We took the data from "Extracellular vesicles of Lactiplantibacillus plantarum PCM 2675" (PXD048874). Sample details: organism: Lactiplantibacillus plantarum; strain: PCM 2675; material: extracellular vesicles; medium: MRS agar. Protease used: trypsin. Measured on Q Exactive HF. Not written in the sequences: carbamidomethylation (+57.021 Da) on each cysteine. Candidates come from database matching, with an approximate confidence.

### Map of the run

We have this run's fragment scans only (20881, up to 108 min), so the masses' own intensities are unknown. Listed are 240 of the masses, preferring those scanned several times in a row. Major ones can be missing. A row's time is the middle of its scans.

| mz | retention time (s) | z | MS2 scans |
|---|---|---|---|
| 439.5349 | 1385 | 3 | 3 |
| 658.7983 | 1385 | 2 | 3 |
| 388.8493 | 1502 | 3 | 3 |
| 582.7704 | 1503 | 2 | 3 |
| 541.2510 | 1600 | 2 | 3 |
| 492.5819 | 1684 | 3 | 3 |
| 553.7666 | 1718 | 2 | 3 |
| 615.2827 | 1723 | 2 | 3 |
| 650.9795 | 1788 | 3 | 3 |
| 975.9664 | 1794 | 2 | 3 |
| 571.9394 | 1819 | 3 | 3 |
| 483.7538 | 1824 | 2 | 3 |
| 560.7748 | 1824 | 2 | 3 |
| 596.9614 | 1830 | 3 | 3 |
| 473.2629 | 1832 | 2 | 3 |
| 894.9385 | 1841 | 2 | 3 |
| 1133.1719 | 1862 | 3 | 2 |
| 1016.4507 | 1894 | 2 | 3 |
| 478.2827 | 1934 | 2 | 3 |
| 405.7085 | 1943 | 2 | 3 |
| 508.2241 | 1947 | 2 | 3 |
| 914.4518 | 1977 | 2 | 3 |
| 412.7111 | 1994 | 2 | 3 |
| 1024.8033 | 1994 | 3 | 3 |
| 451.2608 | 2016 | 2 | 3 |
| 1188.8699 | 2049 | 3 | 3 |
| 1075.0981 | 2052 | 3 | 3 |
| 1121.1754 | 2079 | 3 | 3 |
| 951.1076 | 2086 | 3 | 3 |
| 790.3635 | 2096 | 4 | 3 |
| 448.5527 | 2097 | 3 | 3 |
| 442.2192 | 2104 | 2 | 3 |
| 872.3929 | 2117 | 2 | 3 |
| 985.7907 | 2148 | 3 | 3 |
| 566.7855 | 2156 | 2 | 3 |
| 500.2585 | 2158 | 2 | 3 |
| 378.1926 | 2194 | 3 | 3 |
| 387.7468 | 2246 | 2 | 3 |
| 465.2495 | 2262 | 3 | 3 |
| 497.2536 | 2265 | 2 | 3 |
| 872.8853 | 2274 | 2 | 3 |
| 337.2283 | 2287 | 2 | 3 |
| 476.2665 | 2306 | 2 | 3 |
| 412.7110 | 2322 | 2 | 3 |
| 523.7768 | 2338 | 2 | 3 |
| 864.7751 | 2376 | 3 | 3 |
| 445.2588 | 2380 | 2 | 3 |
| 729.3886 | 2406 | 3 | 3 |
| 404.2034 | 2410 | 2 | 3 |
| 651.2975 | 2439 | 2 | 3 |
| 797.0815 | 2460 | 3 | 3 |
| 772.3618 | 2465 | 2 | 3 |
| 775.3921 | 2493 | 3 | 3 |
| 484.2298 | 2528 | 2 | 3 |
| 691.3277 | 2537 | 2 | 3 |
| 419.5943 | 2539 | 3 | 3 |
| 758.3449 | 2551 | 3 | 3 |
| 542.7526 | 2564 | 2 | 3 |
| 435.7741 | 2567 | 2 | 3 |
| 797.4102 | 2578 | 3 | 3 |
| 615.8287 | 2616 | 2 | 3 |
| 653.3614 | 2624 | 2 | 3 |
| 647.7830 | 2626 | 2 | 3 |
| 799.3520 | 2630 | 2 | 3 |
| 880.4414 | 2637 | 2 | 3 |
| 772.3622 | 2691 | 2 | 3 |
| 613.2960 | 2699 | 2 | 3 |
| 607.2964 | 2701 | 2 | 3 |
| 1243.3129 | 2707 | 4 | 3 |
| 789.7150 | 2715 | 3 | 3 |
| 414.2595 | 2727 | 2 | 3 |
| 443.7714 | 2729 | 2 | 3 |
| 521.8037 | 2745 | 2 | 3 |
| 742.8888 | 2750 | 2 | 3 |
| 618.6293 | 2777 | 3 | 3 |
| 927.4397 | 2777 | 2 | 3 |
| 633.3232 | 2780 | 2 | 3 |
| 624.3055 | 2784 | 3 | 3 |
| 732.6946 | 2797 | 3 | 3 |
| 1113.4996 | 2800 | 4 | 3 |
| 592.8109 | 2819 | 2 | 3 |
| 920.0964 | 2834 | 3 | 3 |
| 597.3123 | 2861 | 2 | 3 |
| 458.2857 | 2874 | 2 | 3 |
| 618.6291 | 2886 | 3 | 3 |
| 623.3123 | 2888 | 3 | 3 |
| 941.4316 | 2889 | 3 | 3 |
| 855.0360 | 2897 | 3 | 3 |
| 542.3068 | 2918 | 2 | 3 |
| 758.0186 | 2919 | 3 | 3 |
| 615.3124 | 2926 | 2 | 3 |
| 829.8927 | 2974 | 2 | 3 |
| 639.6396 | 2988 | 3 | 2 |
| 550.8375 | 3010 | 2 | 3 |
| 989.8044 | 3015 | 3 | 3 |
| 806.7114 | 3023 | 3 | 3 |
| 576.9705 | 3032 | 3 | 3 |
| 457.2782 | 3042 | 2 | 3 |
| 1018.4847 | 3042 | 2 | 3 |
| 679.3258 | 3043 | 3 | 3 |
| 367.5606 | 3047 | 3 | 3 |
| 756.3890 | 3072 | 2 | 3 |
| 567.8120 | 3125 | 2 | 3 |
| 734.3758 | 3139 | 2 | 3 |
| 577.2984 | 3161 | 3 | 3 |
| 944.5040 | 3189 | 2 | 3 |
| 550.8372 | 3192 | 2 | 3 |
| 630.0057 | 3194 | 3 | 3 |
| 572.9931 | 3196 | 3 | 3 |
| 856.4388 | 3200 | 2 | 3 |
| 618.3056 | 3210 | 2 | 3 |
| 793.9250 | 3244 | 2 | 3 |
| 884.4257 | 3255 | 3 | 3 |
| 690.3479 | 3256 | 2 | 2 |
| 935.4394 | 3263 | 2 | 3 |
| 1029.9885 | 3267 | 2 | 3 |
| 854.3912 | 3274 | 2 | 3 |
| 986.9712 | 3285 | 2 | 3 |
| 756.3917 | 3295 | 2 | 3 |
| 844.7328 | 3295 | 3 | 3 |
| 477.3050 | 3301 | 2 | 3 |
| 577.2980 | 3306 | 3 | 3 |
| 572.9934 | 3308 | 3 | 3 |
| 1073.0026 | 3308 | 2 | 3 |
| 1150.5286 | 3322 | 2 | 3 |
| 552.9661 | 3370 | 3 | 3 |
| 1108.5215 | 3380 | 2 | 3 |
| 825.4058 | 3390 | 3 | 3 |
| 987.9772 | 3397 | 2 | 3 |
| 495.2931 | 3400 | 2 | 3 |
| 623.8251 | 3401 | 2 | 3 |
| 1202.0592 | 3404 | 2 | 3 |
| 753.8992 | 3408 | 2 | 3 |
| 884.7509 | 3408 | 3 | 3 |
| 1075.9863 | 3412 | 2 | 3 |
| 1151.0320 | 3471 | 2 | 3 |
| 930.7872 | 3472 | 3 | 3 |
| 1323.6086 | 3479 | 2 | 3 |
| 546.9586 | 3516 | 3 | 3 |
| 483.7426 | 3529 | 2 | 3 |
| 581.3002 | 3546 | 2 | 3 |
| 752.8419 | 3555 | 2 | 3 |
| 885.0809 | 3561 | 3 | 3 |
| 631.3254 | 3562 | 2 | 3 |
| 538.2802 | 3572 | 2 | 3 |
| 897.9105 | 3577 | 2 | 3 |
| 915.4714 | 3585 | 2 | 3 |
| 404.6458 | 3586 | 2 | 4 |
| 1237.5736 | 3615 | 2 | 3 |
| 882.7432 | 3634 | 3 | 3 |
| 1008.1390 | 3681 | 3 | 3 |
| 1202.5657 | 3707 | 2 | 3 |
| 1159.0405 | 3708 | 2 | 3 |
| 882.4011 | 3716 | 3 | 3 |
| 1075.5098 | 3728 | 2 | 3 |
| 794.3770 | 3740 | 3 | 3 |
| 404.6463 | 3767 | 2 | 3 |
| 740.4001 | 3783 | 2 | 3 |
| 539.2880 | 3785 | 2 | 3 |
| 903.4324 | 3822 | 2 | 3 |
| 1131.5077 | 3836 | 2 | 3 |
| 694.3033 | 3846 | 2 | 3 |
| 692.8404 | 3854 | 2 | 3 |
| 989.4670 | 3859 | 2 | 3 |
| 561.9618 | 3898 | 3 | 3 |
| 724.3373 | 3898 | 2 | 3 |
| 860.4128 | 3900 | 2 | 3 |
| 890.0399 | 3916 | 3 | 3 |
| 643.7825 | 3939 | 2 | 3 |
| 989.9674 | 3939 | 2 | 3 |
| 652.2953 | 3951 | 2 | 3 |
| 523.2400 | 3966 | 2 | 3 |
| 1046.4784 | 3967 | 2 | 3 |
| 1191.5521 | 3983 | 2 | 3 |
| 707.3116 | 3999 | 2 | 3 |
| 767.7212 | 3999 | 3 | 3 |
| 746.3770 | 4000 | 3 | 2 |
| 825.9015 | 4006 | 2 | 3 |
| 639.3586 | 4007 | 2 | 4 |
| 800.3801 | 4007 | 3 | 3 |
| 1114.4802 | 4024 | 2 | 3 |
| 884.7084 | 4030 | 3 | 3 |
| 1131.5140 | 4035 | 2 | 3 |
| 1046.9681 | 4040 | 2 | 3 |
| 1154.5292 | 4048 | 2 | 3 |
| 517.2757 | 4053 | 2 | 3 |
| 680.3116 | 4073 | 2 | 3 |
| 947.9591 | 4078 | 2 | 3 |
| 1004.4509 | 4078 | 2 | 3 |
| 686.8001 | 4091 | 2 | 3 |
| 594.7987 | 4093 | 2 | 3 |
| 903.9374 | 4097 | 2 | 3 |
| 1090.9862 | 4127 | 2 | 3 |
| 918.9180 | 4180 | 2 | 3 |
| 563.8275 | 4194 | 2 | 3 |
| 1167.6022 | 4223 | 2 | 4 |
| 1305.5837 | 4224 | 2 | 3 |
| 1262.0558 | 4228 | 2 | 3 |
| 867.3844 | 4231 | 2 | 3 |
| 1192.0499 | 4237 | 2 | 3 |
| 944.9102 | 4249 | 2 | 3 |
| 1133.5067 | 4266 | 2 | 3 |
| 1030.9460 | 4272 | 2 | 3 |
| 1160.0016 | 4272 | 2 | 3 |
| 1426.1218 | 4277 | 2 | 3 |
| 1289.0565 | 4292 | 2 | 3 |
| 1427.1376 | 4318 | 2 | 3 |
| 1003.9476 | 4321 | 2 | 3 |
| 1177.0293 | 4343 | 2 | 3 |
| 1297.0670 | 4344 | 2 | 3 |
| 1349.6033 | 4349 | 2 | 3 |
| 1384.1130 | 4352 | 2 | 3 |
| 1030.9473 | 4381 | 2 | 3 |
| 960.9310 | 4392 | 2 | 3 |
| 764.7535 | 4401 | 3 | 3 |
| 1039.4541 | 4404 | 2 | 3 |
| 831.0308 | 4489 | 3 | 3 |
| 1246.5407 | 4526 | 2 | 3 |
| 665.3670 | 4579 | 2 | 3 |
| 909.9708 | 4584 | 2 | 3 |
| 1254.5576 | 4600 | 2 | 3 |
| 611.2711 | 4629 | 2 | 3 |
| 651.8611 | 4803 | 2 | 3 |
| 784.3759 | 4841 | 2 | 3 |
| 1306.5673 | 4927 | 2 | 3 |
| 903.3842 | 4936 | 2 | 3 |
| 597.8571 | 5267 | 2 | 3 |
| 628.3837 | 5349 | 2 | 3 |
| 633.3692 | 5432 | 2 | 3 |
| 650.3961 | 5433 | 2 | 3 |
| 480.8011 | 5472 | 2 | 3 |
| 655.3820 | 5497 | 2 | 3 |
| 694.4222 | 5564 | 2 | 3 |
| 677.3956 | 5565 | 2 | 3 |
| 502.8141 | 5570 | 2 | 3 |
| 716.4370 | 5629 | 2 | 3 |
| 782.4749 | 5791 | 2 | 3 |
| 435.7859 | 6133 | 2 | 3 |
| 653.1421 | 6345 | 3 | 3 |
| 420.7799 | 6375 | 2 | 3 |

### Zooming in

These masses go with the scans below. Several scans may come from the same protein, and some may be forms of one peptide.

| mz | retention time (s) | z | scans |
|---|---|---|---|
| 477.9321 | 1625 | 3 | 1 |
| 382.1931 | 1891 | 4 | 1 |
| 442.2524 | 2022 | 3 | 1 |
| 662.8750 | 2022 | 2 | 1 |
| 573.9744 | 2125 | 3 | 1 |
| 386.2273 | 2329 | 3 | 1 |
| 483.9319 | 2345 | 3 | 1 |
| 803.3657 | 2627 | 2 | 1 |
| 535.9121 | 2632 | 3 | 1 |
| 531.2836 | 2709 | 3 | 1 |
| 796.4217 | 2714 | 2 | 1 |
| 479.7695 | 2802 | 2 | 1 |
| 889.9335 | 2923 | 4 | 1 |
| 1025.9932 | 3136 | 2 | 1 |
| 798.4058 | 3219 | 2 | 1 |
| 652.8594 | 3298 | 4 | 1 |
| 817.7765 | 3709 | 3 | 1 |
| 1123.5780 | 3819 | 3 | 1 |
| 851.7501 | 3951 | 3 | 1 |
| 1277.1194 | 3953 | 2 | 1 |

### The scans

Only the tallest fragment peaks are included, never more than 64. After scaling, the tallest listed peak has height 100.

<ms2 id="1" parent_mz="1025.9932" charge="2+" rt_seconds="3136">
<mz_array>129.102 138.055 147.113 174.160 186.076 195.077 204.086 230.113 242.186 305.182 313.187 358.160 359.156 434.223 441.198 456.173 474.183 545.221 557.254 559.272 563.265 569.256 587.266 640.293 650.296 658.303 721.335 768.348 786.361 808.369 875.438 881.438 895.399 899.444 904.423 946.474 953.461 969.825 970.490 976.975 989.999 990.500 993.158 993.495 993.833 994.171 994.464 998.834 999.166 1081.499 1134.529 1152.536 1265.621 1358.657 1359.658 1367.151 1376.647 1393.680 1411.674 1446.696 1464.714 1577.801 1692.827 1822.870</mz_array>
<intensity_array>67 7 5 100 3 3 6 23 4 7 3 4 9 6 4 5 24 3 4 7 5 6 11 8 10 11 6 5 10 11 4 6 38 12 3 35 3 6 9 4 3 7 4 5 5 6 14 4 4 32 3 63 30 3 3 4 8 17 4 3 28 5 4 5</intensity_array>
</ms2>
Identified fragments: 147.113 y1 +K, 305.182 y3 +TG, 434.223 y4 +E, 563.265 y5 +E, 650.296 y6 +S, 721.335 y7 +A, 808.369 y8 +S, 895.399 y9 +S, 994.464 y10 +V, 1081.499 y11 +S, 1152.536 y12 +A, 1265.621 y13 +I, 1393.680 y14 +Q, 1464.714 y15 +A, 1577.801 y16 +I, 1692.827 y17 +D, 230.113 b2 +TQ, 359.156 b3 +E, 474.183 b4 +D, 587.266 b5 +I, 658.303 b6 +A, 786.361 b7 +Q, 899.444 b8 +I, 970.490 b9 +A, 129.102 y1-18, 1134.529 y12-18, 1376.647 y14-17, 1446.696 y15-18, 456.173 b4-18, 569.256 b5-18, 640.293 b6-18, 768.348 b7-18, 881.438 b8-18, 953.461 b9-17, 559.272 a5, 313.187 IAQ internal, 358.160 EDI internal
Hits:
1. TQEDIAQIASVSSASEETGK (very strong)

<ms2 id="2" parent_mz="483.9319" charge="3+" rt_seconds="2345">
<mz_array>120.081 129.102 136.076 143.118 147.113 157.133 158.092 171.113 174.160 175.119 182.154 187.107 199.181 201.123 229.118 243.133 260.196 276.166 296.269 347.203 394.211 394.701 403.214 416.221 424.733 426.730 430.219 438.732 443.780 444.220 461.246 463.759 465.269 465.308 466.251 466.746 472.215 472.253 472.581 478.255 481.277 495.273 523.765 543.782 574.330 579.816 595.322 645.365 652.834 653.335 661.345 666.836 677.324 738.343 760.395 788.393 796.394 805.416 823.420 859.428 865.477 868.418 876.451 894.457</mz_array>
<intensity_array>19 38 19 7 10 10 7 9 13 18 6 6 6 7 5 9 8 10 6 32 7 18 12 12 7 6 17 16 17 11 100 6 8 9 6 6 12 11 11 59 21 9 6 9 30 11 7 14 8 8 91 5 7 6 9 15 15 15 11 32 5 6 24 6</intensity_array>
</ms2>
Identified fragments: 175.119 y1 +R, 276.166 y2 +T, 347.203 y3 +A, 461.246 y4 +N, 574.330 y5 +L, 645.365 y6 +A, 760.395 y7 +D, 579.816 y10^2 +RIE, 661.345 y11^2 +Y, 805.416 b6, 403.214 b6^2, 876.451 b7 +A, 438.732 b7^2, 495.273 b8^2 +L, 158.092 y1-17, 444.220 y4-17, 652.834 y11-17^2, 788.393 b6-17, 394.211 b6-18^2, 394.701 b6-17^2, 859.428 b7-17, 430.219 b7-17^2, 543.782 b9-17^2, 478.255 precursor-17^3, 243.133 IE internal, 136.076 Y immonium, 653.335 y11-17^2 13C
Hits:
1. KYRIEDALNATR (very strong)

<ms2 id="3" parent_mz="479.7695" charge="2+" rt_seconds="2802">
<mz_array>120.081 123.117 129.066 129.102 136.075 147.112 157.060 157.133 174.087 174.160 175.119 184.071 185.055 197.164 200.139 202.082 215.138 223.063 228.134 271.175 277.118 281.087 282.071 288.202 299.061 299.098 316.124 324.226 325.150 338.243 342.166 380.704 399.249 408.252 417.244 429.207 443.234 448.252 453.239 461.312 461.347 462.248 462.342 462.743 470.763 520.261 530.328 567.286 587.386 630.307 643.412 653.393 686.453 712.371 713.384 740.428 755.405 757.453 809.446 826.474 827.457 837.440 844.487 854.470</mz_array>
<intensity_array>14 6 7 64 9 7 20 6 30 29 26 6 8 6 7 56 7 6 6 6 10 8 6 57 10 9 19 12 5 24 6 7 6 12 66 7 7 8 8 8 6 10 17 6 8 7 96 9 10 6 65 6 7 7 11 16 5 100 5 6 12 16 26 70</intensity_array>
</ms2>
Identified fragments: 175.119 y1 +R, 288.202 y2 +L, 530.328 y4 +EL, 643.412 y5 +I, 757.453 y6 +N, 844.487 y7 +S, 202.082 b2 +NS, 316.124 b3 +N, 429.207 b4 +I, 271.175 y2-17, 740.428 y6-17, 826.474 y7-18, 827.457 y7-17, 184.071 b2-18, 185.055 b2-17, 299.098 b3-17, 174.087 a2, 470.763 precursor-18^2, 200.139 NI-28 internal, 228.134 NI internal
Hits:
1. NSNIELLR (strong)

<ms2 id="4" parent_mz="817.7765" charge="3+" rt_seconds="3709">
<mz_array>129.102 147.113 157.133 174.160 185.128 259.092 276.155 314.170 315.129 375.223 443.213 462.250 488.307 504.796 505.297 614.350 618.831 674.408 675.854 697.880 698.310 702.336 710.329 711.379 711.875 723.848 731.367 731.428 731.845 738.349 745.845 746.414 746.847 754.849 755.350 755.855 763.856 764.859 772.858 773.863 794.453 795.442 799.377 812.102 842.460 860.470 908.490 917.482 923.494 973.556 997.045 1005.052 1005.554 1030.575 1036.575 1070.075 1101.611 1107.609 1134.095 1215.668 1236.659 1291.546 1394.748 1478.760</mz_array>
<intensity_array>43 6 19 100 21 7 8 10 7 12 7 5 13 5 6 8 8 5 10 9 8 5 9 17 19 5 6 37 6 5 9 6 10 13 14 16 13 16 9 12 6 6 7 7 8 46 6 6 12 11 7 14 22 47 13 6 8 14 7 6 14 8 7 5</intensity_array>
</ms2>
Identified fragments: 147.113 y1 +K, 276.155 y2 +E, 375.223 y3 +V, 488.307 y4 +I, 674.408 y6 +SV, 731.428 y7 +G, 860.470 y8 +E, 973.556 y9 +L, 1030.575 y10 +G, 1101.611 y11 +A, 1005.052 y19^2, 1134.095 y21^2 +EE, 185.128 b2 +AL, 314.170 b3 +E, 443.213 b4 +E, 795.442 b7 +PVR, 923.494 b8 +Q, 462.250 b8^2, 1036.575 b9 +I, 1107.609 b10 +A, 1236.659 b11 +E, 618.831 b11^2, 675.854 b12^2 +N, 1478.760 b14 +AG, 129.102 y1-18, 842.460 y8-18, 731.367 b14-17^2, 157.133 a2, 812.102 precursor-17^3, 259.092 EE internal, 315.129 AEN internal, 1005.554 y19^2 13C
Hits:
1. ALEEPVRQIAENAGLEGSVIVEK (very strong)

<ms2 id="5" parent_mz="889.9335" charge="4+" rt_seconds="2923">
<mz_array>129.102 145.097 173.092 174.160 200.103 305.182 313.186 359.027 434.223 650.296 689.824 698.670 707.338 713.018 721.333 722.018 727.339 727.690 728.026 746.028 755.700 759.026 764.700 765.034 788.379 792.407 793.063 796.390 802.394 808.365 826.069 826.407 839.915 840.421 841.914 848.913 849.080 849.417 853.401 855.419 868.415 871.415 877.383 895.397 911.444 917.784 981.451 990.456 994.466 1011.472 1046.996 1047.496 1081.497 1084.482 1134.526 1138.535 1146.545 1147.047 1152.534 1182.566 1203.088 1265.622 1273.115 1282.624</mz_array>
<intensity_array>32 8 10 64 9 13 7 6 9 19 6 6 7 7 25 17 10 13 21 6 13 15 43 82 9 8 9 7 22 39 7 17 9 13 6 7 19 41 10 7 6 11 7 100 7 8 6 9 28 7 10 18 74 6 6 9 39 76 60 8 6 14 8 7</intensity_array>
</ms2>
Relative to scan 1, this peptide measures about 1505.73 Da heavier. Recurring here: that scan's y6, y7, y8, y9, y10, y11, y12 and y13.
Identified fragments: 305.182 y3 +TGK, 434.223 y4 +E, 650.296 y6 +SE, 721.333 y7 +A, 808.365 y8 +S, 895.397 y9 +S, 994.466 y10 +V, 1081.497 y11 +S, 1152.534 y12 +A, 1265.622 y13 +I, 911.444 y18^2, 173.092 b2 +TA, 689.824 b13^2, 868.415 b16^2 +KTQ, 990.456 b18^2 +ED, 1046.996 b19^2 +I, 722.018 b20^3 +A, 1146.545 b21^2 +Q, 764.700 b21^3, 1203.088 b22^2 +I, 802.394 b22^3, 826.069 b23^3 +A, 129.102 y1-18, 877.383 y9-18, 1134.526 y12-18, 981.451 b18-18^2, 1273.115 b24-18^2, 145.097 a2, 200.103 AQ internal, 313.186 IAQ internal, 765.034 b21^3 13C, 826.407 b23^3 13C, 1047.496 b19^2 13C, 1147.047 b21^2 13C
Hits:
1. TAVDSLHAM[Oxidation]AHEVKTQEDIAQIASVSSASEETGK (strong)

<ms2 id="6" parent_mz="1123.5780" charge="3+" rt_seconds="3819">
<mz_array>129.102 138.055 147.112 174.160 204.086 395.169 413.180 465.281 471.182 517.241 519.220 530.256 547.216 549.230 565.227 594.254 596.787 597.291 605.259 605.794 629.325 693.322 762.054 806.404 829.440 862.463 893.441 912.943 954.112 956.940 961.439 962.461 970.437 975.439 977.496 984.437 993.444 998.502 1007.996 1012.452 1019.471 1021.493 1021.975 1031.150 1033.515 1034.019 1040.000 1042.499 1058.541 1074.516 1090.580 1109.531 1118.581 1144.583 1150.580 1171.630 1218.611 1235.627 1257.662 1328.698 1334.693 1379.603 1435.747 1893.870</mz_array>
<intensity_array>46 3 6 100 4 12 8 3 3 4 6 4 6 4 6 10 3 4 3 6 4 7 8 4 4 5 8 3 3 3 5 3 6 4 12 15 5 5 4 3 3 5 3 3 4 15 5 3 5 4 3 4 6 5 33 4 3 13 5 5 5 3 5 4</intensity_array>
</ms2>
Identified fragments: 147.112 y1 +K, 594.254 y5, 693.322 y6 +V, 806.404 y7 +I, 893.441 y8 +S, 1021.493 y9 +Q, 1235.627 y11 +LT, 1334.693 y12 +V, 1435.747 y13 +T, 1144.583 b11, 1257.662 b12 +I, 1328.698 b13 +A, 129.102 y1-18, 530.256 y5-64, 629.325 y6-64, 829.440 y8-64, 1058.541 y10-64, 1171.630 y11-64, 1218.611 y11-17, 1007.996 b21-18^2
Hits:
1. LVSEVASKTNDIAGDGTTTATVLTQSIVNEGM[Oxidation]K at M+2 (strong)

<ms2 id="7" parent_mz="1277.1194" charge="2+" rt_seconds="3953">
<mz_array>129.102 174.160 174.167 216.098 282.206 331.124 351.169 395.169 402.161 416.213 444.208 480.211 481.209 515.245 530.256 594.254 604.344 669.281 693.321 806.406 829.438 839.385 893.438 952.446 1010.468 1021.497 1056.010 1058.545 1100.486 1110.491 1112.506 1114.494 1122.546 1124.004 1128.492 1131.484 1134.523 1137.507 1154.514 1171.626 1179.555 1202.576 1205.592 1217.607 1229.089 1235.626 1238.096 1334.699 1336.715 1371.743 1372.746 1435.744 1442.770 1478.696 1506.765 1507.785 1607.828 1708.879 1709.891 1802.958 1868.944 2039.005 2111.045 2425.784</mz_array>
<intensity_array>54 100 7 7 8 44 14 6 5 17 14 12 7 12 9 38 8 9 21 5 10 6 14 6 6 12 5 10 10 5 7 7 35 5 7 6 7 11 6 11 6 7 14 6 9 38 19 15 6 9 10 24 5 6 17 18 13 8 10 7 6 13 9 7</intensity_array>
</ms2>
Identified fragments: 351.169 y3 +GM[Oxidation]K, 480.211 y4 +E, 594.254 y5 +N, 693.321 y6 +V, 806.406 y7 +I, 893.438 y8 +S, 1021.497 y9 +Q, 1122.546 y10 +T, 1235.626 y11 +L, 1334.699 y12 +V, 1435.744 y13 +T, 1607.828 y15 +TA, 1708.879 y16 +T, 2039.005 y20, 216.098 b2 +TN, 331.124 b3 +D, 444.208 b4 +I, 515.245 b5 +A, 129.102 y1-18, 530.256 y5-64, 829.438 y8-64, 1058.545 y10-64, 1171.626 y11-64, 1217.607 y11-18, 1371.743 y13-64, 669.281 b7-18, 1100.486 b12-18, 416.213 a4, 1372.746 y13-64 13C, 1709.891 y16 13C
Hits:
1. TNDIAGDGTTTATVLTQSIVNEGM[Oxidation]K (very strong)

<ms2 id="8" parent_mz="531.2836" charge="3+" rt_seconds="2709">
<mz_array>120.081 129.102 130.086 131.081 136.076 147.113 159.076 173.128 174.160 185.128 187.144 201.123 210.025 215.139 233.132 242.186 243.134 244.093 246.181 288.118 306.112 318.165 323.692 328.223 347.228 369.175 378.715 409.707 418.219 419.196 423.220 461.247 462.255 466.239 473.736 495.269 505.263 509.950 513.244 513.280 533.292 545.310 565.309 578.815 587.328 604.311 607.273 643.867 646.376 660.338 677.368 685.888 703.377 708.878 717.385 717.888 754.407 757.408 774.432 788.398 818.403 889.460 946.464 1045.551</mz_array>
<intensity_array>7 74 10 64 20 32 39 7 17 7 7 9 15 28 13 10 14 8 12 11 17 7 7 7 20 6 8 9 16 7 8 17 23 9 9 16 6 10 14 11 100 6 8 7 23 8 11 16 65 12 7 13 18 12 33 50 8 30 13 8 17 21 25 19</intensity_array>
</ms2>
Identified fragments: 147.113 y1 +K, 246.181 y2 +V, 347.228 y3 +T, 462.255 y4 +D, 533.292 y5 +A, 646.376 y6 +L, 323.692 y6^2, 774.432 y7 +Q, 889.460 y8 +D, 1045.551 y10 +GV, 587.328 y11^2 +K, 643.867 y12^2 +L, 717.385 y13^2 +M[Oxidation], 159.076 b2 +SA, 306.112 b3 +M[Oxidation], 419.196 b4 +L, 604.311 b6 +KG, 703.377 b7 +V, 818.403 b8 +D, 409.707 b8^2, 946.464 b9 +Q, 473.736 b9^2, 129.102 y1-18, 130.086 y1-17, 757.408 y7-17, 378.715 y7-18^2, 578.815 y11-17^2, 708.878 y13-17^2, 754.407 b8-64, 131.081 a2, 509.950 precursor-64^3, 173.128 TV-28 internal, 185.128 LA internal, 201.123 TV internal, 242.186 LK internal, 244.093 DQ internal, 288.118 ADT internal, 717.888 y13^2 13C
Hits:
1. SAM[Oxidation]LKGVDQLADTVK (very strong)

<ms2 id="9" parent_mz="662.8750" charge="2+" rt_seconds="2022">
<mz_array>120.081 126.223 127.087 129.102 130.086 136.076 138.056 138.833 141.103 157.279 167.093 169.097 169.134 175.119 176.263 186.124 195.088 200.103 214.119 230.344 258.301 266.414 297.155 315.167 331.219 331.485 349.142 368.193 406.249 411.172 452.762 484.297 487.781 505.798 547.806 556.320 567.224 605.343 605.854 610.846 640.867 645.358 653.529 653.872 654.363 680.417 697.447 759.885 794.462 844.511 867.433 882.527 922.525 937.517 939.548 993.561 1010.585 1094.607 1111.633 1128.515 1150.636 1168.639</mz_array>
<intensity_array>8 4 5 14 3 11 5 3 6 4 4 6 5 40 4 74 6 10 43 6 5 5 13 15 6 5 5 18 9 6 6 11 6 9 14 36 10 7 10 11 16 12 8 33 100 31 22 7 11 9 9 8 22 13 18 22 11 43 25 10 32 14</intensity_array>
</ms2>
Identified fragments: 175.119 y1 +R, 331.219 y2 +R, 697.447 y6, 406.249 y7^2 +N, 882.527 y8 +A, 939.548 y9 +G, 1010.585 y10 +A, 505.798 y10^2, 1111.633 y11 +T, 556.320 y11^2, 605.854 y12^2 +V, 214.119 b2 +NV, 315.167 b3 +T, 1150.636 b12, 484.297 y4-17, 680.417 y6-17, 794.462 y7-17, 922.525 y9-17, 993.561 y10-17, 1094.607 y11-17, 547.806 y11-17^2, 297.155 b3-18, 368.193 b4-18, 186.124 a2, 653.872 precursor-18^2, 654.363 precursor-17^2, 200.103 AGA internal
Hits:
1. NVTAGANPVGIRR (very strong)

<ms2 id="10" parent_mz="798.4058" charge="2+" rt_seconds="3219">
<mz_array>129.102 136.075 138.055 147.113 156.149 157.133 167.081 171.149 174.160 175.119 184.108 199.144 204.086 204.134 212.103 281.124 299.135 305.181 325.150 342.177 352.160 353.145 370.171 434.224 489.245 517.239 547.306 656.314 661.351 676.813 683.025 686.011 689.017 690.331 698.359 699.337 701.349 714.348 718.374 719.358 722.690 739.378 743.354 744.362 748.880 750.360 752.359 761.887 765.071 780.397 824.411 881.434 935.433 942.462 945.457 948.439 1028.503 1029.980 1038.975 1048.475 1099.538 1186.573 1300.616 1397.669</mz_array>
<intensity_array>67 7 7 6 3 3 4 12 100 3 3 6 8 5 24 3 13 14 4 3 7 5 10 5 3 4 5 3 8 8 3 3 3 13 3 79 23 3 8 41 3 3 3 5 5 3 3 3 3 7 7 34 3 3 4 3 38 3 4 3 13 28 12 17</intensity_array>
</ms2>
Identified fragments: 147.113 y1 +K, 204.134 y2 +G, 305.181 y3 +T, 434.224 y4 +E, 547.306 y5 +L, 661.351 y6 +N, 824.411 y7 +Y, 881.434 y8 +G, 1028.503 y9 +F, 1099.538 y10 +A, 1186.573 y11 +S, 1300.616 y12 +N, 1397.669 y13 +P, 699.337 y13^2, 199.144 b2 +VV, 129.102 y1-18, 690.331 y13-18^2, 171.149 a2, 184.108 PN-28 internal, 212.103 PN internal, 281.124 PNS-18 internal, 299.135 PNS internal, 370.171 PNSA internal, 517.239 PNSAF internal, 136.075 Y immonium
Hits:
1. VVPNSAFGYNLETGK (very strong)

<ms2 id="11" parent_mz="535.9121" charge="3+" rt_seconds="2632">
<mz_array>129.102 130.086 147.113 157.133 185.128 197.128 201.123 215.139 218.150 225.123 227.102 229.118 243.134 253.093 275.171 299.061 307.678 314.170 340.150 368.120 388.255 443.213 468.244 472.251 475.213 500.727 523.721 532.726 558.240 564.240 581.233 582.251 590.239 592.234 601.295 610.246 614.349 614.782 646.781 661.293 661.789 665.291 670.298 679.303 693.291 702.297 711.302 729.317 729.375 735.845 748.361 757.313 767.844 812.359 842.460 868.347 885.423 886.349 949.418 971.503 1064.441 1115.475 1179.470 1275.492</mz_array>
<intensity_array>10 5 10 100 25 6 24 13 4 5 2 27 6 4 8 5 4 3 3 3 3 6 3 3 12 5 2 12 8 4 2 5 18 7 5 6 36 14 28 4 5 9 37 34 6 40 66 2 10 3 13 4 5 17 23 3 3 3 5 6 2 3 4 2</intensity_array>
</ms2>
Identified fragments: 147.113 y1 +K, 218.150 y2 +A, 275.171 y3 +G, 665.291 y6 +ENM[Oxidation], 812.359 y7 +F, 949.418 y8 +H, 475.213 y8^2, 1064.441 y9 +D, 532.726 y9^2, 1179.470 y10 +D, 590.239 y10^2, 646.781 y11^2 +L, 711.302 y12^2 +E, 767.844 y13^2 +I, 185.128 b2 +AI, 314.170 b3 +E, 129.102 y1-18, 130.086 y1-17, 201.123 y2-17, 472.251 y5-64, 601.295 y6-64, 748.361 y7-64, 885.423 y8-64, 443.213 y8-64^2, 500.727 y9-64^2, 523.721 y9-18^2, 1115.475 y10-64, 558.240 y10-64^2, 581.233 y10-18^2, 614.782 y11-64^2, 679.303 y12-64^2, 702.297 y12-18^2, 735.845 y13-64^2, 157.133 a2, 215.139 IE-28 internal, 225.123 IE-18 internal, 229.118 LD internal, 243.134 IE internal, 253.093 DH internal, 368.120 DDH internal
Hits:
1. AIELDDHFENM[Oxidation]GAK (very strong)

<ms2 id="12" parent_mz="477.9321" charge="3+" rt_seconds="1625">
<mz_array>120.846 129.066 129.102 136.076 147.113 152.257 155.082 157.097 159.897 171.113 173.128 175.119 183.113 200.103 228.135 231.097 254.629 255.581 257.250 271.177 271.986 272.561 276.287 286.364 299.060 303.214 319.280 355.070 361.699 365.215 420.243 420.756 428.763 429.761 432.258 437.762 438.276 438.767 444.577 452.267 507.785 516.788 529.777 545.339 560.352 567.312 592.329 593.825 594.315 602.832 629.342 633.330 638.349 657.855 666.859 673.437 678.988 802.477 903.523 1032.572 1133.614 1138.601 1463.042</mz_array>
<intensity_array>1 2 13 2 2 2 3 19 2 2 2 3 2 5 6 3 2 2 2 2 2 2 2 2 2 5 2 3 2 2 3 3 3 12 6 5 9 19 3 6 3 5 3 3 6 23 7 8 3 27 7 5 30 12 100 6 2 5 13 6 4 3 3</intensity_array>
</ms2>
Identified fragments: 147.113 y1 +K, 303.214 y2 +R, 432.258 y3 +E, 560.352 y4 +K, 673.437 y5 +L, 802.477 y6 +E, 903.523 y7 +T, 452.267 y7^2, 1032.572 y8 +E, 516.788 y8^2, 1133.614 y9 +T, 567.312 y9^2, 602.832 y10^2 +A, 638.349 y11^2 +A, 666.859 y12^2 +G, 157.097 b2 +VG, 228.135 b3 +A, 507.785 y8-18^2, 593.825 y10-18^2, 594.315 y10-17^2, 629.342 y11-18^2, 657.855 y12-18^2, 129.102 a2, 129.066 GA internal, 200.103 GAA internal, 231.097 TE internal
Hits:
1. VGAATETELKERK (very strong)

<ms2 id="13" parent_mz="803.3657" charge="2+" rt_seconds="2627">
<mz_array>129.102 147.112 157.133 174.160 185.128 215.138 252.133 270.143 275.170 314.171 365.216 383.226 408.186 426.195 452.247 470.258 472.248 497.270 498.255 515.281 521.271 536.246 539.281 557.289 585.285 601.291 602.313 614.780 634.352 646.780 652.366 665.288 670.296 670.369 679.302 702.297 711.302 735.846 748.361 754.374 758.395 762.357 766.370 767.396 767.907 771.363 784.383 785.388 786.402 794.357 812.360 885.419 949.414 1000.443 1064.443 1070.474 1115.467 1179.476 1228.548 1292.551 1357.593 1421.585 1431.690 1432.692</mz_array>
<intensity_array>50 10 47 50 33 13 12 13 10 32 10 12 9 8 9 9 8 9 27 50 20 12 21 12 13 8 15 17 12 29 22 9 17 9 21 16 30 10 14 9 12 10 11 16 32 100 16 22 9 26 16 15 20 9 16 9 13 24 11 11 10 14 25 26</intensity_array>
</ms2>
Same neutral mass as scan 11, at another charge and at about the same time. Recurring here: that scan's y3, y6, y7, y8, y9, y10, y11^2 and y12^2.
Identified fragments: 147.112 y1 +K, 275.170 y3 +GA, 536.246 y5 +NM[Oxidation], 665.288 y6 +E, 812.360 y7 +F, 949.414 y8 +H, 1064.443 y9 +D, 1179.476 y10 +D, 1292.551 y11 +L, 646.780 y11^2, 1421.585 y12 +E, 711.302 y12^2, 185.128 b2 +AI, 314.171 b3 +E, 794.357 b7, 1070.474 b9 +FE, 129.102 y1-18, 472.248 y5-64, 601.291 y6-64, 748.361 y7-64, 885.419 y8-64, 1000.443 y9-64, 1115.467 y10-64, 1228.548 y11-64, 614.780 y11-64^2, 1357.593 y12-64, 679.302 y12-64^2, 702.297 y12-18^2, 157.133 a2, 766.370 a7, 771.363 precursor-64^2
Hits:
1. AIELDDHFENM[Oxidation]GAK (very strong)

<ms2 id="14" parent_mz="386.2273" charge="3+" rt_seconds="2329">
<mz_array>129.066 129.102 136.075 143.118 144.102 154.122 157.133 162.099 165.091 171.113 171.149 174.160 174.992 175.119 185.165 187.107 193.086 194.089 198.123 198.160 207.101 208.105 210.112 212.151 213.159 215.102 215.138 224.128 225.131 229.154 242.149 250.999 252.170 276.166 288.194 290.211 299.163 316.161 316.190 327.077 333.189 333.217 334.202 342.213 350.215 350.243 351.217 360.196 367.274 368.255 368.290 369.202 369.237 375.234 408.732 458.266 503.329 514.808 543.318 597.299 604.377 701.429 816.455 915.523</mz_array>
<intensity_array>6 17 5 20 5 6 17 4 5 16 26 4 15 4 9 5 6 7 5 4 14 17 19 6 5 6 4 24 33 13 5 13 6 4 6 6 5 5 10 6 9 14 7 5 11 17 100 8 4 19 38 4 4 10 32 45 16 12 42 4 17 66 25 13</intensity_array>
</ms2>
Identified fragments: 175.119 y1 +R, 276.166 y2 +T, 375.234 y3 +V, 503.329 y4 +K, 252.170 y4^2, 604.377 y5 +T, 701.429 y6 +P, 351.217 y6^2, 816.455 y7 +D, 408.732 y7^2, 915.523 y8 +V, 458.266 y8^2, 514.808 y9^2 +I, 543.318 y10^2 +G, 129.066 b2 +AG, 242.149 b3 +I, 342.213 y6-18^2, 143.118 GI-28 internal, 171.113 GI internal, 185.165 IV-28 internal, 187.107 VD-28 internal, 213.159 IV internal, 215.102 VD internal
Hits:
1. AGIVDPTKVTR (very strong)

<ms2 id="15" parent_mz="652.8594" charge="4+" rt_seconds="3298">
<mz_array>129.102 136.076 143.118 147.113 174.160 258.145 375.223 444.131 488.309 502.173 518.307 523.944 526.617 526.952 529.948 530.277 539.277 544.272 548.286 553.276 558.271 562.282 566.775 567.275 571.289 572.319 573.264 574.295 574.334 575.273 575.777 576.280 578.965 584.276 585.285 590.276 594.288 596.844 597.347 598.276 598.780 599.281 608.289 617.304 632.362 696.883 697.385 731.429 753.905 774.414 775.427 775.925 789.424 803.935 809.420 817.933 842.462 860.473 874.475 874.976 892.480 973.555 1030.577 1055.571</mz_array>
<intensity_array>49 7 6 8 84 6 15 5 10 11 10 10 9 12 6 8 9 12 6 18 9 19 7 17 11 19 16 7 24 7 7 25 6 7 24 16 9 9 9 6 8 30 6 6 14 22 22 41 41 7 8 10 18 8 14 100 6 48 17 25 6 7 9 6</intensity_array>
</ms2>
Identified fragments: 147.113 y1 +K, 375.223 y3 +VE, 488.309 y4 +I, 731.429 y7 +GSV, 860.473 y8 +E, 973.555 y9 +L, 1030.577 y10 +G, 596.844 b10^2, 632.362 b11^2 +A, 696.883 b12^2 +E, 753.905 b13^2 +N, 789.424 b14^2 +A, 526.617 b14^3, 817.933 b15^2 +G, 874.475 b16^2 +L, 129.102 y1-18, 258.145 y2-18, 842.462 y8-18, 809.420 b15-17^2, 526.952 b14^3 13C, 597.347 b10^2 13C, 697.385 b12^2 13C, 874.976 b16^2 13C
Hits:
1. RALEEPVRQIAENAGLEGSVIVEK at M+1 (strong)

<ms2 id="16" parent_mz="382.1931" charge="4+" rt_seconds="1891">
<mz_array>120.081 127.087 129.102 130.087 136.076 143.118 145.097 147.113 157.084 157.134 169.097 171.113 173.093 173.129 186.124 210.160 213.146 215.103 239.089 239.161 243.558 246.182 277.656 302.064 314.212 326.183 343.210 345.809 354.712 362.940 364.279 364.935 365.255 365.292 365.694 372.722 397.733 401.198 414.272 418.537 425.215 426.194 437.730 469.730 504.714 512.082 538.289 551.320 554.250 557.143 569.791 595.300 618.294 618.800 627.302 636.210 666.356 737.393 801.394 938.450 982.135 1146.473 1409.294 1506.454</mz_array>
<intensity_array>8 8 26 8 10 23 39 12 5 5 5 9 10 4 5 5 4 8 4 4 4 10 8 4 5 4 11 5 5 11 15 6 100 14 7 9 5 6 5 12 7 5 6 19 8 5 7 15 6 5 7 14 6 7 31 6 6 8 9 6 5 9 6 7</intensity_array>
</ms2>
Identified fragments: 147.113 y1 +K, 246.182 y2 +V, 801.394 y7, 401.198 y7^2, 938.450 y8 +H, 469.730 y8^2, 569.791 y10^2 +SL, 627.302 y11^2 +D, 418.537 y11^3, 173.093 b2 +TA, 129.102 y1-18, 130.087 y1-17, 666.356 y6-64, 737.393 y7-64, 437.730 y8-64^2, 595.300 y11-64^2, 618.294 y11-18^2, 145.097 a2, 618.800 y11-18^2 13C
Hits:
1. TAVDSLHAM[Oxidation]AHEVK at M+1 (very strong)

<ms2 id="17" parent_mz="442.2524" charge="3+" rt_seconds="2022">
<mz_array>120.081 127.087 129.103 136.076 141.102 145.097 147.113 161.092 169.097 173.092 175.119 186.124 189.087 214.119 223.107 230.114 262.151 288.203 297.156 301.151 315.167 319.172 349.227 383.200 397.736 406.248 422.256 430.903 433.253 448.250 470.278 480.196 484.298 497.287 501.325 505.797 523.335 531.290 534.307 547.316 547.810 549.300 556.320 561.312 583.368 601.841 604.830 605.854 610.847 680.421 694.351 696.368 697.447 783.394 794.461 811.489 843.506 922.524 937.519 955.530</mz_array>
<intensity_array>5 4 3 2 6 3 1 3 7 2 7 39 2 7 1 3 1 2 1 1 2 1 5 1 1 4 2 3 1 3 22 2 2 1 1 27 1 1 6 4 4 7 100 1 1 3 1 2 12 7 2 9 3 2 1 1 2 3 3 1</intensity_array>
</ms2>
The same neutral mass as scan 9, in a different charge state and at about the same time. Recurring here: scan 9's b2, b3, y1, y6, y7^2, y10^2, y11^2 and y12^2.
Identified fragments: 175.119 y1 +R, 501.325 y4 +GIR, 697.447 y6 +PV, 349.227 y6^2, 811.489 y7 +N, 406.248 y7^2, 470.278 y9^2 +GA, 505.797 y10^2 +A, 556.320 y11^2 +T, 605.854 y12^2 +V, 214.119 b2 +NV, 315.167 b3 +T, 484.298 y4-17, 583.368 y5-17, 680.421 y6-17, 794.461 y7-17, 397.736 y7-17^2, 433.253 y8-17^2, 922.524 y9-17, 497.287 y10-17^2, 547.316 y11-18^2, 547.810 y11-17^2, 297.156 b3-18, 186.124 a2, 145.097 TA-28 internal, 173.092 TA internal, 230.114 TAG internal, 301.151 TAGA internal, 523.335 PVGIR internal
Hits:
1. NVTAGANPVGIRR (very strong)

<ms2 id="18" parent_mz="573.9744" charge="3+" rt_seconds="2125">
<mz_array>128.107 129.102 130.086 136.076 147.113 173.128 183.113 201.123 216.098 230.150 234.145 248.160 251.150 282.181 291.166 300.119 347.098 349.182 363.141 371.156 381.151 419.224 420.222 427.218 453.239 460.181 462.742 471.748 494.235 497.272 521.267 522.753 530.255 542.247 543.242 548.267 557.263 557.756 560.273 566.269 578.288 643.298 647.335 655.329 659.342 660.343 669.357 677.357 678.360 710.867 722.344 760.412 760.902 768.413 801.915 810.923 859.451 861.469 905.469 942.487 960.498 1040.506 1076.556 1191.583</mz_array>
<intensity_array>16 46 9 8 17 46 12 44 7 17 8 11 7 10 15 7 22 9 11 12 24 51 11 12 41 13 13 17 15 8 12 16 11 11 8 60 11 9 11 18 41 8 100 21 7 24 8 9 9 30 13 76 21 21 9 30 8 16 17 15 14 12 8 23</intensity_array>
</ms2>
Identified fragments: 147.113 y1 +K, 234.145 y2 +S, 291.166 y3 +G, 419.224 y5 +GA, 548.267 y6 +E, 647.335 y7 +V, 760.412 y8 +I, 861.469 y9 +T, 1076.556 y11 +NT, 1191.583 y12 +D, 660.343 y13^2 +K, 710.867 y14^2 +T, 810.923 y16^2 +TV, 201.123 b2 +VT, 859.451 b8, 960.498 b9 +T, 129.102 y1-18, 130.086 y1-17, 530.255 y6-18, 801.915 y16-18^2, 183.113 b2-18, 282.181 b3-18, 942.487 b9-18, 471.748 b9-18^2, 173.128 a2, 216.098 NT internal, 230.150 TK internal
Hits:
1. VTVTKDNTTIVEGAGSK (very strong)

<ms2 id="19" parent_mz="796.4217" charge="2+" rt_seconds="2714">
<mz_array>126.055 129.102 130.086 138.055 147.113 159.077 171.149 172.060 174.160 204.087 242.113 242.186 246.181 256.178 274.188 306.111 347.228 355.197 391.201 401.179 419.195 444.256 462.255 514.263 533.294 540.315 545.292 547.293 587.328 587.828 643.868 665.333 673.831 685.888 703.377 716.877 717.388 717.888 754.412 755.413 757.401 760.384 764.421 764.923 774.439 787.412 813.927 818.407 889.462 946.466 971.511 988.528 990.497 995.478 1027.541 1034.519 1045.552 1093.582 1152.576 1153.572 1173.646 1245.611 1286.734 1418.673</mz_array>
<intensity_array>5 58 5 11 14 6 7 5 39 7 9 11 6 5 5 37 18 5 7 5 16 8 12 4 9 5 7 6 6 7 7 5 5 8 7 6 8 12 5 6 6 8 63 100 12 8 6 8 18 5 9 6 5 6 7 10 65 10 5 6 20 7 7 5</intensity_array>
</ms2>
The same neutral mass as scan 8, at another charge and at about the same time. Recurring here: scan 8's y4, y5, y7, y8, y10, y11^2, y12^2 and y13^2.
Identified fragments: 147.113 y1 +K, 246.181 y2 +V, 347.228 y3 +T, 462.255 y4 +D, 533.294 y5 +A, 774.439 y7 +QL, 889.462 y8 +D, 988.528 y9 +V, 1045.552 y10 +G, 1173.646 y11 +K, 587.328 y11^2, 1286.734 y12 +L, 643.868 y12^2, 717.388 y13^2 +M[Oxidation], 159.077 b2 +SA, 306.111 b3 +M[Oxidation], 419.195 b4 +L, 547.293 b5 +K, 703.377 b7 +GV, 818.407 b8 +D, 946.466 b9 +Q, 1245.611 b12 +LAD, 673.831 b13^2 +T, 129.102 y1-18, 130.086 y1-17, 971.511 y9-17, 1027.541 y10-18, 242.113 b3-64, 355.197 b4-64, 540.315 b6-64, 754.412 b8-64, 391.201 a4, 764.421 precursor-64^2, 787.412 precursor-18^2, 242.186 LK internal, 587.828 y11^2 13C, 717.888 y13^2 13C, 764.923 precursor-64^2 13C
Hits:
1. SAM[Oxidation]LKGVDQLADTVK (very strong)

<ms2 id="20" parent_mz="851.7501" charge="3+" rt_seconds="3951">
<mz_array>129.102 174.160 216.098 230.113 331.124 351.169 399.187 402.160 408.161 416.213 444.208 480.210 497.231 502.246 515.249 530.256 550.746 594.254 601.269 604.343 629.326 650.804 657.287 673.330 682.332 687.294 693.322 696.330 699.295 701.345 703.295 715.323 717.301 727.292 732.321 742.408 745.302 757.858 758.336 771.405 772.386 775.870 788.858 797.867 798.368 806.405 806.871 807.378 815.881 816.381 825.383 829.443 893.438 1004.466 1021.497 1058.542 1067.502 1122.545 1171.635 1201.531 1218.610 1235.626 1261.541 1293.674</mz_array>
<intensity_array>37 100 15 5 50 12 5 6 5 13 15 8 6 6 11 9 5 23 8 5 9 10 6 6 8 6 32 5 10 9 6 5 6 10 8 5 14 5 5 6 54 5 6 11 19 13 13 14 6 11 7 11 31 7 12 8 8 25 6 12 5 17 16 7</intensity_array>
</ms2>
Same neutral mass as scan 7, in a different charge state and at about the same time. The peaks in common include that scan's y4, y5, y6, y7, y8, y9, y10 and y11.
Identified fragments: 351.169 y3 +GM[Oxidation]K, 480.210 y4 +E, 594.254 y5 +N, 693.322 y6 +V, 806.405 y7 +I, 893.438 y8 +S, 1021.497 y9 +Q, 1122.545 y10 +T, 1235.626 y11 +L, 216.098 b2 +TN, 331.124 b3 +D, 444.208 b4 +I, 515.249 b5 +A, 687.294 b7 +GD, 129.102 y1-18, 530.256 y5-64, 629.326 y6-64, 742.408 y7-64, 829.443 y8-64, 1004.466 y9-17, 502.246 y9-18^2, 1058.542 y10-64, 1171.635 y11-64, 1218.610 y11-17, 497.231 b5-18, 727.292 b8-17, 1201.531 b13-18, 416.213 a4
Hits:
1. TNDIAGDGTTTATVLTQSIVNEGM[Oxidation]K (very strong)

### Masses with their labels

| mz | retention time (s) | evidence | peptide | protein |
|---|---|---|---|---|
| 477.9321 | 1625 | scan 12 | VGAATETELKERK | groEL |
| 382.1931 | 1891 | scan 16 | TAVDSLHAM[Oxidation]AHEVK at M+1 | groEL |
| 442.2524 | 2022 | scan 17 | NVTAGANPVGIRR | groEL |
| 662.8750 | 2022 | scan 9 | NVTAGANPVGIRR | groEL |
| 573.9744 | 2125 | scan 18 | VTVTKDNTTIVEGAGSK | groEL |
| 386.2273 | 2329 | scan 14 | AGIVDPTKVTR | groEL |
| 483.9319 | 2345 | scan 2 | KYRIEDALNATR | groEL |
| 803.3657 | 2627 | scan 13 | AIELDDHFENM[Oxidation]GAK | groEL |
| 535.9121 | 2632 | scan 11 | AIELDDHFENM[Oxidation]GAK | groEL |
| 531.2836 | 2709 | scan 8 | SAM[Oxidation]LKGVDQLADTVK | groEL |
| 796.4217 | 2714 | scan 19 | SAM[Oxidation]LKGVDQLADTVK | groEL |
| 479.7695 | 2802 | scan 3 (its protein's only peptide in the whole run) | NSNIELLR | Acyltransferase (A0ABD7IUN2) (rests on one peptide) |
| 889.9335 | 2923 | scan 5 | TAVDSLHAM[Oxidation]AHEVKTQEDIAQIASVSSASEETGK | groEL |
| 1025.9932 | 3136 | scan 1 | TQEDIAQIASVSSASEETGK | groEL |
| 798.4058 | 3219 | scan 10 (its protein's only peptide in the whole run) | VVPNSAFGYNLETGK | Prophage Lp2 protein 7 (A0A151GA06) (rests on one peptide) |
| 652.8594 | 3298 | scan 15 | RALEEPVRQIAENAGLEGSVIVEK at M+1 | groEL |
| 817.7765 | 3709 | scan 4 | ALEEPVRQIAENAGLEGSVIVEK | groEL |
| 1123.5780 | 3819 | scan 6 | LVSEVASKTNDIAGDGTTTATVLTQSIVNEGM[Oxidation]K at M+2 | groEL |
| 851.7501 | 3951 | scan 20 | TNDIAGDGTTTATVLTQSIVNEGM[Oxidation]K | groEL |
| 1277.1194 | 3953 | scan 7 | TNDIAGDGTTTATVLTQSIVNEGM[Oxidation]K | groEL |

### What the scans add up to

- Scans 1, 2, 4, 5, 6, 7, 8, 9, 11, 12, 13, 14, 15, 16, 17, 18, 19 and 20: 14 peptides of Chaperonin GroEL (groEL, Q88YM5, Lactiplantibacillus plantarum). These scans cover residues 13-27, 58-117, 125-158, 321-337, 379-402, 442-465 and 488-498 of its 541 residues.